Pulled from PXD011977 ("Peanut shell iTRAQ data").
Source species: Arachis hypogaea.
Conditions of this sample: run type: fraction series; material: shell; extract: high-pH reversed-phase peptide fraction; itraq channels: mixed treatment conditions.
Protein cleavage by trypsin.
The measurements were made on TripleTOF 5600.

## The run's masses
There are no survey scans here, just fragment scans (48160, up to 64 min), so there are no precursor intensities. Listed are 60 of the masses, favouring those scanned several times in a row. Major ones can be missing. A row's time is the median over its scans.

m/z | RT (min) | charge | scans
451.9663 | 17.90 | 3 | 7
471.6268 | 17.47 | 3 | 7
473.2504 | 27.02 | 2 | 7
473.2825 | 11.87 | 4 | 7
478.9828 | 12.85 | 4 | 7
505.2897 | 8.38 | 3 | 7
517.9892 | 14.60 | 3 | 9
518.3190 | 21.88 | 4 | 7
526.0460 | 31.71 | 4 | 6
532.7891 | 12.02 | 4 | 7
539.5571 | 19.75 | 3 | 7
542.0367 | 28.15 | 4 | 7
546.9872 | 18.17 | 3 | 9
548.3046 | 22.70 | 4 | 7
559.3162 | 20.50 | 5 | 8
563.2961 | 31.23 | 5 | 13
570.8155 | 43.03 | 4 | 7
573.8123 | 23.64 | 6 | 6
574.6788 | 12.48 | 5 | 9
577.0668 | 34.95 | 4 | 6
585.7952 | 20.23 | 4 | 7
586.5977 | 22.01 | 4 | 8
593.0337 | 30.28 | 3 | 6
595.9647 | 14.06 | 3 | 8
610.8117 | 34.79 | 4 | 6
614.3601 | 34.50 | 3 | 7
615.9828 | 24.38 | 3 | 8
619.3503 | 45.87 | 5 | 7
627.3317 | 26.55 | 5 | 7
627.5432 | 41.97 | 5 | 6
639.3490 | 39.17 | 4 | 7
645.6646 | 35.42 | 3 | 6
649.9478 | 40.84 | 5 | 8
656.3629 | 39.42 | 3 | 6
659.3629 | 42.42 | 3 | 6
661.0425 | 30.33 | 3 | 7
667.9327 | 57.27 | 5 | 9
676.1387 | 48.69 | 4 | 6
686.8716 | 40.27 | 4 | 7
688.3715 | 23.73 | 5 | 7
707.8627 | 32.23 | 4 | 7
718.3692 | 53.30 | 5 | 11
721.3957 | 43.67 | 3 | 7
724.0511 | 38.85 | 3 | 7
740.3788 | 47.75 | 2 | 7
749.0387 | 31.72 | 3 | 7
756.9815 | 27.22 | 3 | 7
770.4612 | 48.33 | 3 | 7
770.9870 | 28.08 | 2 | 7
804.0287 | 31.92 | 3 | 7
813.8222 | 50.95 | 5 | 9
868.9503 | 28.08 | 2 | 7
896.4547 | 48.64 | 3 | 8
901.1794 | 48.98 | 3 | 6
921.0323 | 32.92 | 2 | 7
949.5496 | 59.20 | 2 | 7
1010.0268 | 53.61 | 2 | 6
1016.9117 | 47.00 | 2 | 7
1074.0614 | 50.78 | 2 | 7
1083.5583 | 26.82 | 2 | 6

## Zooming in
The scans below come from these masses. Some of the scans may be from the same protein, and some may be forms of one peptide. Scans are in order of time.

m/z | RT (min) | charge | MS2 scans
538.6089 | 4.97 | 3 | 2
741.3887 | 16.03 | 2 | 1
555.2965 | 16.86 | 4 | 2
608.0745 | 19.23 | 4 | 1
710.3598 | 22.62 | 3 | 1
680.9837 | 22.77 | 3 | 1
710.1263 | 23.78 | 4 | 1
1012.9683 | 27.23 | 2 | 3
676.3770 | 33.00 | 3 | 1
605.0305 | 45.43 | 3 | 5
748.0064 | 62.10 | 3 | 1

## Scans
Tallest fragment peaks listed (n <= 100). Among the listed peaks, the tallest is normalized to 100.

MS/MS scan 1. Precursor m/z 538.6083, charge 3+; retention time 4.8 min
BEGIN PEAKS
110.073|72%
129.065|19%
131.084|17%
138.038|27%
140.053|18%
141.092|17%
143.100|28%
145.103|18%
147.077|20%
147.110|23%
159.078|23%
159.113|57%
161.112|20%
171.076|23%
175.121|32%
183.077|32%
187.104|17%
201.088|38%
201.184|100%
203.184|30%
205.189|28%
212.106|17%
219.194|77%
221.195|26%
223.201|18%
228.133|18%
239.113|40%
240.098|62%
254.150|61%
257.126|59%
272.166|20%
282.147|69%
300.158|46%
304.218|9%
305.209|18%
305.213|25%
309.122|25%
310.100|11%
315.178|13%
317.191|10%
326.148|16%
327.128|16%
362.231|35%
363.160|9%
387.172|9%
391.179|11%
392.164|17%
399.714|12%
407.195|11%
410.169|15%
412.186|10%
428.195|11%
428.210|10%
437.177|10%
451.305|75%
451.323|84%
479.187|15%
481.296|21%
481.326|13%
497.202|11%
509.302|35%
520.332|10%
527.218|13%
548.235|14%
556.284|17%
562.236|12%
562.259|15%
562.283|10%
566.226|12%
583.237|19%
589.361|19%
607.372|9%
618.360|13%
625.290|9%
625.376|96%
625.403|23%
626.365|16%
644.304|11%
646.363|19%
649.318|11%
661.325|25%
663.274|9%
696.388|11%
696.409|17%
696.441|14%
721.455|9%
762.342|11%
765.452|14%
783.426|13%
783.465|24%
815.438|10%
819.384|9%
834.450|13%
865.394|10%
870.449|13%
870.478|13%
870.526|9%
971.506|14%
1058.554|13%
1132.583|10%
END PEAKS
Putative IDs:
- (+42.01)-ASVQQSTSSASSK(+304.21): 99%
Protein: Ubiquitin carboxyl-terminal hydrolase (Ahy_Scaffold1g107082, A0A444WUD8)
Labelled peaks: 183.077 is b2-H2O | 201.088 is b2 | 282.147 is b3-H2O | 300.158 is b3 | 305.213 is cleaved tag | 428.210 is b4 | 451.323 is y1 | 520.332 is y2-H2O | 607.372 is y3-H2O | 625.290 is b6-H2O | 625.376 is y3 | 649.318 is y10-NH3++ | 696.409 is y4 | 765.452 is y5-H2O | 783.465 is y5 | 870.478 is y6 | 971.506 is y7 | 1058.554 is y8

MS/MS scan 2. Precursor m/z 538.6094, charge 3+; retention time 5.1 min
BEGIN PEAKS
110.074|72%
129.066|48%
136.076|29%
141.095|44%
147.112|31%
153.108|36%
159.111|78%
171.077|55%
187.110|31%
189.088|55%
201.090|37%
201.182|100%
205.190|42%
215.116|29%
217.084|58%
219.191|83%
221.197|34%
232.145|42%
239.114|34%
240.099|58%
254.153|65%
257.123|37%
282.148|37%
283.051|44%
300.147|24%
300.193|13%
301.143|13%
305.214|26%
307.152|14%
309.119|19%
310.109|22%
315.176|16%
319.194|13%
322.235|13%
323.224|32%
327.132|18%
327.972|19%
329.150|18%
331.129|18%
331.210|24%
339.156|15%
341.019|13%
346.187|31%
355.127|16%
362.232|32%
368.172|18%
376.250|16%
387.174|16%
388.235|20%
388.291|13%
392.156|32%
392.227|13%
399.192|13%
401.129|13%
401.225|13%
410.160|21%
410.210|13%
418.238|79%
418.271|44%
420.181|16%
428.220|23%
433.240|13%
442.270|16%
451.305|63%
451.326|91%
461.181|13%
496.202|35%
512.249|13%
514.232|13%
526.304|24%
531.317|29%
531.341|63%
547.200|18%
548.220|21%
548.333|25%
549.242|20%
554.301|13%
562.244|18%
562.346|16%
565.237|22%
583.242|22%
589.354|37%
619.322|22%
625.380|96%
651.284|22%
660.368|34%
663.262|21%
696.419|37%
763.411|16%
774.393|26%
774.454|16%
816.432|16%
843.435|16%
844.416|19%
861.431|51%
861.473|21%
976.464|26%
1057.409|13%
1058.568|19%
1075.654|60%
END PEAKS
The same precursor as scan 1 and at about the same time. The peaks in common include that scan's b2, b4, y1, y3, y4 and y8.
Putative IDs:
- (+42.01)-ASVQQSTSSASSK(+304.21): 90%
Protein: Ubiquitin carboxyl-terminal hydrolase (Ahy_Scaffold1g107082, A0A444WUD8)
Labelled peaks: 201.090 is b2 | 282.148 is b3-H2O | 305.214 is cleaved tag | 392.227 is y5++ | 410.210 is b4-H2O | 428.220 is b4 | 451.326 is y1 | 625.380 is y3 | 696.419 is y4 | 1058.568 is y8

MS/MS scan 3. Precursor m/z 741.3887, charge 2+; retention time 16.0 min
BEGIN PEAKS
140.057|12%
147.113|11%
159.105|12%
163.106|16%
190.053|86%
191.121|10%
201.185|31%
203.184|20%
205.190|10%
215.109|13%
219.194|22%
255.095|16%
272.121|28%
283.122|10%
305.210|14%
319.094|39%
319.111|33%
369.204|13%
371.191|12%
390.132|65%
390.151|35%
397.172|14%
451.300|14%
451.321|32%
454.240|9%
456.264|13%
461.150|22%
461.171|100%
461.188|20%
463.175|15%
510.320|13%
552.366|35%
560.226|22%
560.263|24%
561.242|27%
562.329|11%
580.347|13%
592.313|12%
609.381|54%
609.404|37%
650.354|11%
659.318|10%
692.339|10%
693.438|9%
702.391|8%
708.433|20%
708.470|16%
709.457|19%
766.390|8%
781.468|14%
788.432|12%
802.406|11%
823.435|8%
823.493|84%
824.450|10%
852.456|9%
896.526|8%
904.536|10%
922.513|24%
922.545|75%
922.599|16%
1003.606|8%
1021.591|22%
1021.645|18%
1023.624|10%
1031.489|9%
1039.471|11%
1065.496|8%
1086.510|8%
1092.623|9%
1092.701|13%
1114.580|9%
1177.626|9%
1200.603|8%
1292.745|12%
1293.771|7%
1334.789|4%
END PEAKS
Putative IDs:
- (+42.01)-M(+15.99)EAAVVDVGTK(+304.21): 99%
Protein: Actin-related protein 7 (Ahy_A03g015947, A0A445E1N6)
Labelled peaks: 190.053 is b1 | 319.094 is b2 | 371.191 is int(EAAV) | 390.132 is b3 | 397.172 is b4-CH4SO | 451.321 is y1 | 461.171 is b4 | 552.366 is y2 | 609.381 is y3 | 659.318 is b6 | 823.493 is y5 | 904.536 is y6-H2O | 922.545 is y6 | 1003.606 is y7-H2O | 1031.489 is b10 | 1292.745 is y10

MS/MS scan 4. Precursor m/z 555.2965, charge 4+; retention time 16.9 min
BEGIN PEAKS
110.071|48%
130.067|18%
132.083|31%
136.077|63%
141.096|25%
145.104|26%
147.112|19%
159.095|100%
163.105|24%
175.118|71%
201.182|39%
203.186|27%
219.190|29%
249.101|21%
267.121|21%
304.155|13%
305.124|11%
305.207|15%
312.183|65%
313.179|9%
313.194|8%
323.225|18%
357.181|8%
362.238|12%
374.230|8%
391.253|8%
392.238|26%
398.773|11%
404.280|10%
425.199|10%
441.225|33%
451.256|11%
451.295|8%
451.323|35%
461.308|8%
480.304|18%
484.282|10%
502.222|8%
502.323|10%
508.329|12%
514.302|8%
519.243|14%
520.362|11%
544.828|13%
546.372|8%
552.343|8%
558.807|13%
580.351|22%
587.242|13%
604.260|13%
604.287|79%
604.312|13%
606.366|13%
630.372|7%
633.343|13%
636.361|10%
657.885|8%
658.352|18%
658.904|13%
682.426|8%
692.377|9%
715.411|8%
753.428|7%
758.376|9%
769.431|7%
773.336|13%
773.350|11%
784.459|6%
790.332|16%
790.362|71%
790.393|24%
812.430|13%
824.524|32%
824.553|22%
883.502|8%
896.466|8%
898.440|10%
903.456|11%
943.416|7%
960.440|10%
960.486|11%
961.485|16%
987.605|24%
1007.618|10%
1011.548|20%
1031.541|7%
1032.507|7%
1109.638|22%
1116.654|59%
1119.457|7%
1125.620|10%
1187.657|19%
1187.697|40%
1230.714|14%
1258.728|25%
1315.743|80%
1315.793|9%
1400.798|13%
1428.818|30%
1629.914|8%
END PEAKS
Putative IDs:
- (+304.21)-SK(+304.21)YEAAGIWYEHR: 99%
Protein: Isocitrate dehydrogenase [NADP] (Ahy_A07g032256, A0A444YCA5)
Labelled peaks: 110.071 is H immonium | 136.077 is Y immonium | 175.118 is y1 | 312.183 is y2 | 392.238 is b1 | 441.225 is y3 | 604.287 is y4 | 773.336 is y5-NH3 | 790.362 is y5 | 824.553 is b2 | 903.456 is y6 | 960.486 is y7 | 987.605 is b3 | 1116.654 is b4 | 1187.697 is b5 | 1258.728 is b6 | 1315.743 is b7 | 1428.818 is b8

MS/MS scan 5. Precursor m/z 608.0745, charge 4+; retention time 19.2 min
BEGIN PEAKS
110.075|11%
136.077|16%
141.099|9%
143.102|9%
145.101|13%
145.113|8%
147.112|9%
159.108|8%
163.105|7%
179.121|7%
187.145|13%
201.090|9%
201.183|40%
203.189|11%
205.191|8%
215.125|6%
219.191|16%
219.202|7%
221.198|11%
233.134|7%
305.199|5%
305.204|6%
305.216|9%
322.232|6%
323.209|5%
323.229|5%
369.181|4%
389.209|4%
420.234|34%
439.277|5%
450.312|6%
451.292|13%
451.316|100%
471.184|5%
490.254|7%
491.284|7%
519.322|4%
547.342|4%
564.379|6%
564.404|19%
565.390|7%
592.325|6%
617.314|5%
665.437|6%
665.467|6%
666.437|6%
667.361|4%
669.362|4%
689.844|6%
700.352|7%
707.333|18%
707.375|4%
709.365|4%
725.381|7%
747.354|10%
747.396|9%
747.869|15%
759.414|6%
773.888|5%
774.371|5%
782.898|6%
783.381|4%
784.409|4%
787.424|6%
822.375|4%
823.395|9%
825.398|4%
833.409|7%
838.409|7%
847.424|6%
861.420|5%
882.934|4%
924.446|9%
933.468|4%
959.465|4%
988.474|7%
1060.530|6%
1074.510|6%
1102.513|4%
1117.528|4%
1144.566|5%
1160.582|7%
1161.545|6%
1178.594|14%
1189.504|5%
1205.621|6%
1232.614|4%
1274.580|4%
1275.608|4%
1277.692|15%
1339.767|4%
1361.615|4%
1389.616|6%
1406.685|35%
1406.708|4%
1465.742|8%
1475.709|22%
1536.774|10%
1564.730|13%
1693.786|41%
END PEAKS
Putative IDs:
- (+304.21)-DATDDRVTVESAEATLK(+304.21): 99%
Protein: a variant or close relative of Isocitrate dehydrogenase [NADP] (Ahy_A07g032256, A0A444YCA5)
Labelled peaks: 420.234 is b1 | 451.316 is y1 | 491.284 is b2 | 564.404 is y2 | 592.325 is b3 | 665.437 is y3 | 773.888 is b12-H2O++ | 774.371 is b12-NH3++ | 782.898 is b12++ | 822.375 is b5 | 838.409 is b13-H2O++ | 847.424 is b13++ | 882.934 is b14++ | 924.446 is b15-H2O++ | 933.468 is b15++ | 1060.530 is b7-NH3 | 1160.582 is b8-H2O | 1178.594 is b8 | 1406.708 is b10 | 1475.709 is b11-H2O | 1693.786 is b13

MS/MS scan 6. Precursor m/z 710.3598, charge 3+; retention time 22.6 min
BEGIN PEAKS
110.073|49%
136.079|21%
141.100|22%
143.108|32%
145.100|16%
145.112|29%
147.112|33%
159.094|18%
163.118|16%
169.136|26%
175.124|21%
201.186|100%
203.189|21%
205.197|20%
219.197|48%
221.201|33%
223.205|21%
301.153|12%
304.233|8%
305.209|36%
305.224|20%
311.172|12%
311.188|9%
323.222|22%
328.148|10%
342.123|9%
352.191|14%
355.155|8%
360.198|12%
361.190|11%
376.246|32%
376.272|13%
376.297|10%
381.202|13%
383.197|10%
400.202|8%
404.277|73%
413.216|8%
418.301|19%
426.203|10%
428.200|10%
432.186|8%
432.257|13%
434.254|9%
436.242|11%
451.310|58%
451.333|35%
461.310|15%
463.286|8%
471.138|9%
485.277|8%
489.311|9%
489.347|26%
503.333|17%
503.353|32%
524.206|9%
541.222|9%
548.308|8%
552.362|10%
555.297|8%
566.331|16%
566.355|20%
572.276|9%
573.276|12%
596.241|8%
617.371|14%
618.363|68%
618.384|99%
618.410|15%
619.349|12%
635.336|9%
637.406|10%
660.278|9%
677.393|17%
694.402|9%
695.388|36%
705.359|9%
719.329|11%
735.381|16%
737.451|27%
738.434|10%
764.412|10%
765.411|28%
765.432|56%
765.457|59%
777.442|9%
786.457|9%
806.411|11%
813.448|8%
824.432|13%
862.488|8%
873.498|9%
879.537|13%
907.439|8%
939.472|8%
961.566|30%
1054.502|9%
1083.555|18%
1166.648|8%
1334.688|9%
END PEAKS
Putative IDs:
- (+304.21)-VVDFPVNDDEEDK(+304.21): 99%
Protein: Protein KAKU4 (Ahy_B08g089639, A0A444XYE4)
Labelled peaks: 311.172 is int(PVN) | 404.277 is b1 | 426.203 is int(PVND) | 451.310 is y1 | 503.353 is b2 | 566.355 is y2 | 618.384 is b3 | 695.388 is y3 | 737.451 is a4 | 765.457 is b4 | 806.411 is y4-H2O | 824.432 is y4 | 862.488 is b5 | 939.472 is y5 | 961.566 is b6 | 1054.502 is y6

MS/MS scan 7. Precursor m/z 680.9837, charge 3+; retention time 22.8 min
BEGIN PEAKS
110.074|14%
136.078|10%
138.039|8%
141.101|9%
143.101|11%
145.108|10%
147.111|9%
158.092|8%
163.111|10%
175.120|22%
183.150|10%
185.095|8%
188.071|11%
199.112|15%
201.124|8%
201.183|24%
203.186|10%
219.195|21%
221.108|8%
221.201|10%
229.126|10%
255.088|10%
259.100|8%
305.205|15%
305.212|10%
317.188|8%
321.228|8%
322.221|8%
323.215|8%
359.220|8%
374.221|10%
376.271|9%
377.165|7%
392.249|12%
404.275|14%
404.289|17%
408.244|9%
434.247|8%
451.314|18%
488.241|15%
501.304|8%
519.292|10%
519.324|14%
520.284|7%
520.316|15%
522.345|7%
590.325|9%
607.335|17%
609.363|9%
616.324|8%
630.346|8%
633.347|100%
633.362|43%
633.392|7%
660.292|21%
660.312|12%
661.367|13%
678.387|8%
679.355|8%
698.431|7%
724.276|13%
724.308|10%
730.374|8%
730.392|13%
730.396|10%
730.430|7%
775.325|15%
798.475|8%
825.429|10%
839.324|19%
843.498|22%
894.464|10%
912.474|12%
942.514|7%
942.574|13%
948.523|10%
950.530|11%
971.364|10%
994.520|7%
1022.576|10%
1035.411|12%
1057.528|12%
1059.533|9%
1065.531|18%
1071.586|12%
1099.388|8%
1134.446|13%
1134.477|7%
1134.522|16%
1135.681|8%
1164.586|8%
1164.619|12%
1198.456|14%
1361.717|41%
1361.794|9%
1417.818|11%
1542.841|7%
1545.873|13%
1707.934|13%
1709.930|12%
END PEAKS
Putative IDs:
- (+304.21)-VDNPIVEMDGDEM(+15.99)TR: 98%
Protein: Isocitrate dehydrogenase [NADP] (Ahy_A07g032256, A0A444YCA5)
Labelled peaks: 158.092 is y1-NH3 | 175.120 is y1 | 305.212 is cleaved tag | 404.275 is b1 | 488.241 is y4-CH4SO | 501.304 is b2-H2O | 616.324 is b3-NH3 | 633.347 is b3 | 660.292 is y6-CH4SO | 724.276 is y6 | 730.396 is b4 | 839.324 is y7 | 843.498 is b5 | 942.574 is b6 | 1071.586 is b7 | 1099.388 is y9 | 1198.456 is y10

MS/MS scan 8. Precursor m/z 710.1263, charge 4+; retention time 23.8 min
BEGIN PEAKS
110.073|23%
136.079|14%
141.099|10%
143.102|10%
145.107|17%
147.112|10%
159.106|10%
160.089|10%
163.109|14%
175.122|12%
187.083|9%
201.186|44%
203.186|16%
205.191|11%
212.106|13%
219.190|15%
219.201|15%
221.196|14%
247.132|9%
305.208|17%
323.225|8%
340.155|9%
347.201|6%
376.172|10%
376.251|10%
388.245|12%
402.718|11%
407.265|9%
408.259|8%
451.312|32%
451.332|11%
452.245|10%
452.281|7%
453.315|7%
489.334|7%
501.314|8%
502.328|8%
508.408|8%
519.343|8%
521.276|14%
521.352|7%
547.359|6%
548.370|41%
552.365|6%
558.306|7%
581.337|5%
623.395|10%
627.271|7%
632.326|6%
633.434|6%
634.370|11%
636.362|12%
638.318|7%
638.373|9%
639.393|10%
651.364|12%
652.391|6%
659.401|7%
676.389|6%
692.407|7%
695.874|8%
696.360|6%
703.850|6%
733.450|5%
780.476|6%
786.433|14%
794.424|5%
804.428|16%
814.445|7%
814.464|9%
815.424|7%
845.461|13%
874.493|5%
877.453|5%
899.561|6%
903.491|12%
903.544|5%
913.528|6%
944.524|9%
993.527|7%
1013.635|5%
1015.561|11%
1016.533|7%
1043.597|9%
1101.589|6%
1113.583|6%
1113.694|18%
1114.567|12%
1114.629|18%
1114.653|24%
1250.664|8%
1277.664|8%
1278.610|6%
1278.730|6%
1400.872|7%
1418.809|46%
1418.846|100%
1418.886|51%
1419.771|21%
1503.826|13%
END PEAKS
Putative IDs:
- (+304.21)-FSHQVPNYLLTGQEADNAPK(+304.21): 90%
Protein: J domain-containing protein (Ahy_A08g038055, A0A445BSS0)
Labelled peaks: 110.073 is H immonium | 402.718 is b4++ | 451.312 is y1 | 452.281 is b1 | 548.370 is y2 | 695.874 is b9++ | 733.450 is y4 | 794.424 is b11-NH3++ | 804.428 is b4 | 903.491 is b5 | 1277.664 is b8 | 1503.826 is b10

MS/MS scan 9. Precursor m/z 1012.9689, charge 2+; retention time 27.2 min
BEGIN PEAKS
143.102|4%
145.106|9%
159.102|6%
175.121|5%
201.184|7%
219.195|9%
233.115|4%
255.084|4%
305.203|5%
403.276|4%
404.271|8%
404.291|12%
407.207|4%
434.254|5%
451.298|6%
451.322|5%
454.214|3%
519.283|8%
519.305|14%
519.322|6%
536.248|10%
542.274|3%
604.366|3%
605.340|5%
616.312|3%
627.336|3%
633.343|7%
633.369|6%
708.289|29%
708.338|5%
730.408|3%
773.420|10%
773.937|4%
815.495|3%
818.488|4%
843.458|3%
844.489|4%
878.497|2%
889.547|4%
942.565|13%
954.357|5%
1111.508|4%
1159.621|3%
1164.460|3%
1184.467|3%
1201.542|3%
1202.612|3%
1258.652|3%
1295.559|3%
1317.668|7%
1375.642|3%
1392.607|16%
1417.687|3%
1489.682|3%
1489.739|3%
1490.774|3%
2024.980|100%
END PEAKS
Against scan 7, this peptide measures about 16.01 Da lighter. Recurring here: scan 7's b3, b4, b6 and y1.
Putative IDs:
- (+304.21)-VDNPIVEMDGDEMTR: 99%
Protein: Isocitrate dehydrogenase [NADP] (Ahy_A07g032256, A0A444YCA5)
Labelled peaks: 175.121 is y1 | 407.207 is y3 | 519.305 is b2 | 536.248 is y4 | 633.343 is b3 | 708.289 is y6 | 730.408 is b4 | 942.565 is b6 | 954.357 is y8 | 1164.460 is y10-H2O | 1295.559 is y11 | 1317.668 is b9 | 1392.607 is y12 | 1489.739 is b11

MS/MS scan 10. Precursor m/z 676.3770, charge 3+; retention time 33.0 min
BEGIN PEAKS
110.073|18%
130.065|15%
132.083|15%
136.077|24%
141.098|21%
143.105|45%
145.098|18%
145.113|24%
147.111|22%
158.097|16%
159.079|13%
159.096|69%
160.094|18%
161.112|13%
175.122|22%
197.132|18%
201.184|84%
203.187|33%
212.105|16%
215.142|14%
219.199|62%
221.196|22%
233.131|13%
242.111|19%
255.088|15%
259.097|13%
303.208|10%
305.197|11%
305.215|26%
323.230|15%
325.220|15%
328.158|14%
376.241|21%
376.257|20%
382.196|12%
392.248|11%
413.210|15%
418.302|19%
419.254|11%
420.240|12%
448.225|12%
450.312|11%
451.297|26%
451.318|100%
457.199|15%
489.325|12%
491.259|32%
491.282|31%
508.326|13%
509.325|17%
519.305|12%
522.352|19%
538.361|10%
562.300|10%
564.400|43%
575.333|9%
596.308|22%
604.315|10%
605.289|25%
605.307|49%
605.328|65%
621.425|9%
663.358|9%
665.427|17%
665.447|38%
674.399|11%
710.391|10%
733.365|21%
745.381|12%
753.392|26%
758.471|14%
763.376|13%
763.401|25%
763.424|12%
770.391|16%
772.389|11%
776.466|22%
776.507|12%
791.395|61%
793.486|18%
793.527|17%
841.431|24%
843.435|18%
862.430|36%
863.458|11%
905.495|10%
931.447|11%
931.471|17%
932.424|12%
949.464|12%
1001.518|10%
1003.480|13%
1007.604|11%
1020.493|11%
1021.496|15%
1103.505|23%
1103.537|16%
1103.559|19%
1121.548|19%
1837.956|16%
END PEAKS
Putative IDs:
- (+304.21)-ADNWASATIQTLK(+304.21): 99%
Protein: 3-hydroxyisobutyryl-CoA hydrolase (Ahy_A09g045894, A0A445BND1)
Labelled peaks: 451.318 is y1 | 491.282 is b2 | 564.400 is y2 | 605.328 is b3 | 665.447 is y3 | 763.401 is a4 | 791.395 is b4 | 862.430 is b5 | 931.447 is b6-H2O | 932.424 is b6-NH3 | 949.464 is b6 | 1003.480 is b7-NH3 | 1020.493 is b7 | 1103.537 is b8-H2O | 1121.548 is b8

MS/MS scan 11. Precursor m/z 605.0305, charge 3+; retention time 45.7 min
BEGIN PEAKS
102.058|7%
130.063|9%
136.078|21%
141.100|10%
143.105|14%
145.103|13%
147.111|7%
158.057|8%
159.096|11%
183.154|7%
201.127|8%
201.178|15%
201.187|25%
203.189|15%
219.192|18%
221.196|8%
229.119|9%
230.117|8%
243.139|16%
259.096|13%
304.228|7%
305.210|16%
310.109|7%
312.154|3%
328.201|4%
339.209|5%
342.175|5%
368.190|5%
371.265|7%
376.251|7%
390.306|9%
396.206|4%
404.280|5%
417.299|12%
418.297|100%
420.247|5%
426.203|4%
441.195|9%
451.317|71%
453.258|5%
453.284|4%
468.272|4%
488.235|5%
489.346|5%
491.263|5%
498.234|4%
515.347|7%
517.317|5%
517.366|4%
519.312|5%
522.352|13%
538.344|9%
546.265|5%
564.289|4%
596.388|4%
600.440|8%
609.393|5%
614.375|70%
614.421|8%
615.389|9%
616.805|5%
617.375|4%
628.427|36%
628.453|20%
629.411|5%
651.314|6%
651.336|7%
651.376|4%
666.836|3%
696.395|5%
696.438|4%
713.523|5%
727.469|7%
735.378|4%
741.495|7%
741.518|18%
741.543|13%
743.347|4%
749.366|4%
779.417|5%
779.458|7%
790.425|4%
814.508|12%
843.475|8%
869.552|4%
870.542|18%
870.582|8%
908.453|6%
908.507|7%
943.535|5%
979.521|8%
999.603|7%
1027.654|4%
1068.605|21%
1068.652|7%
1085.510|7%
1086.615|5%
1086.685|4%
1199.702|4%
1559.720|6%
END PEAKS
Putative IDs:
- (+304.21)-LPLLEESLYK(+304.21): 99%
Protein: 3-hydroxyisobutyryl-CoA hydrolase (Ahy_A09g045894, A0A445BND1)
Labelled peaks: 136.078 is Y immonium | 305.210 is cleaved tag | 390.306 is a1 | 418.297 is b1 | 451.317 is y1 | 515.347 is b2 | 600.440 is a3 | 614.375 is y2 | 628.427 is b3 | 713.523 is a4 | 727.469 is y3 | 741.518 is b4 | 814.508 is y4 | 943.535 is y5 | 999.603 is b6 | 1068.605 is b7-H2O | 1086.615 is b7 | 1199.702 is b8

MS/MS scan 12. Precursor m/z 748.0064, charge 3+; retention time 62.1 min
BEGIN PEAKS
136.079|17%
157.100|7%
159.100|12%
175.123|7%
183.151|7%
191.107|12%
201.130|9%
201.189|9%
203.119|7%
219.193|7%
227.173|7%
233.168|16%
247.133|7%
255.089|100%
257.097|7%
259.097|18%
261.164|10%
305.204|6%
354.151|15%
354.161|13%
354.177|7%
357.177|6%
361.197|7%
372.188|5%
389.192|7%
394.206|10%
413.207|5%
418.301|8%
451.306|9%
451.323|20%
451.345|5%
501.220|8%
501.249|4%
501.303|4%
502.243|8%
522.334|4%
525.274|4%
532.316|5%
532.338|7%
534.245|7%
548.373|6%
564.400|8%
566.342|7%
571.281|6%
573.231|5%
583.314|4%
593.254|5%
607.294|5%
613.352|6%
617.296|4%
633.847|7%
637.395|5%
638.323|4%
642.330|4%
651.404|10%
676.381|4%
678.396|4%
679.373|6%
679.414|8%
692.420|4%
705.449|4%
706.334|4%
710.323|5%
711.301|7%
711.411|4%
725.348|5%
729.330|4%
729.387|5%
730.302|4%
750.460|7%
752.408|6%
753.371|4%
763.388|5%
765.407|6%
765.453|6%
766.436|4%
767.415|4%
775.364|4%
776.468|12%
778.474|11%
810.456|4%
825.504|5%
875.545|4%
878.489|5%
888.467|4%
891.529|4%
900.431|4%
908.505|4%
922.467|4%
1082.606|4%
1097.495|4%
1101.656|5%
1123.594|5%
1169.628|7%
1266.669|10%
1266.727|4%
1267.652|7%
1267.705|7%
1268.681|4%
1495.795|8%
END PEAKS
Putative IDs: unknown

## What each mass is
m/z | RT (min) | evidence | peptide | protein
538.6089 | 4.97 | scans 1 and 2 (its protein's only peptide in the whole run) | (+42.01)-ASVQQSTSSASSK(+304.21) | Ubiquitin carboxyl-terminal hydrolase (A0A444WUD8) (rests on one peptide)
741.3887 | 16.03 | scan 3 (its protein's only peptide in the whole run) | (+42.01)-M(+15.99)EAAVVDVGTK(+304.21) | Actin-related protein 7 (A0A445E1N6) (rests on one peptide)
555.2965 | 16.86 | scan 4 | (+304.21)-SK(+304.21)YEAAGIWYEHR | Isocitrate dehydrogenase [NADP] (A0A444YCA5)
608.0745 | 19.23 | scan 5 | (+304.21)-DATDDRVTVESAEATLK(+304.21) | a variant or close relative of Isocitrate dehydrogenase [NADP] (A0A444YCA5)
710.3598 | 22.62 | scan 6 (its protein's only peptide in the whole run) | (+304.21)-VVDFPVNDDEEDK(+304.21) | Protein KAKU4 (A0A444XYE4) (rests on one peptide)
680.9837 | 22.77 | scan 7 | (+304.21)-VDNPIVEMDGDEM(+15.99)TR | Isocitrate dehydrogenase [NADP] (A0A444YCA5)
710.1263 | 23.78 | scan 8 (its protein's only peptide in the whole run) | (+304.21)-FSHQVPNYLLTGQEADNAPK(+304.21) | J domain-containing protein (A0A445BSS0) (rests on one peptide)
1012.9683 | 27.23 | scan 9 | (+304.21)-VDNPIVEMDGDEMTR | Isocitrate dehydrogenase [NADP] (A0A444YCA5)
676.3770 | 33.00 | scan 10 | (+304.21)-ADNWASATIQTLK(+304.21) | 3-hydroxyisobutyryl-CoA hydrolase (A0A445BND1)
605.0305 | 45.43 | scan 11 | (+304.21)-LPLLEESLYK(+304.21) | 3-hydroxyisobutyryl-CoA hydrolase (A0A445BND1)
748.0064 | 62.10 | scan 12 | no label | -

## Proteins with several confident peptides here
- Scans 4, 5, 7 and 9: 3 peptides of Isocitrate dehydrogenase [NADP] (Ahy_A07g032256, A0A444YCA5) or of its close relatives.
- Scans 10 and 11: 2 peptides of 3-hydroxyisobutyryl-CoA hydrolase (Ahy_A09g045894, A0A445BND1). These scans cover residues 196-205 and 265-277 of its 384 residues.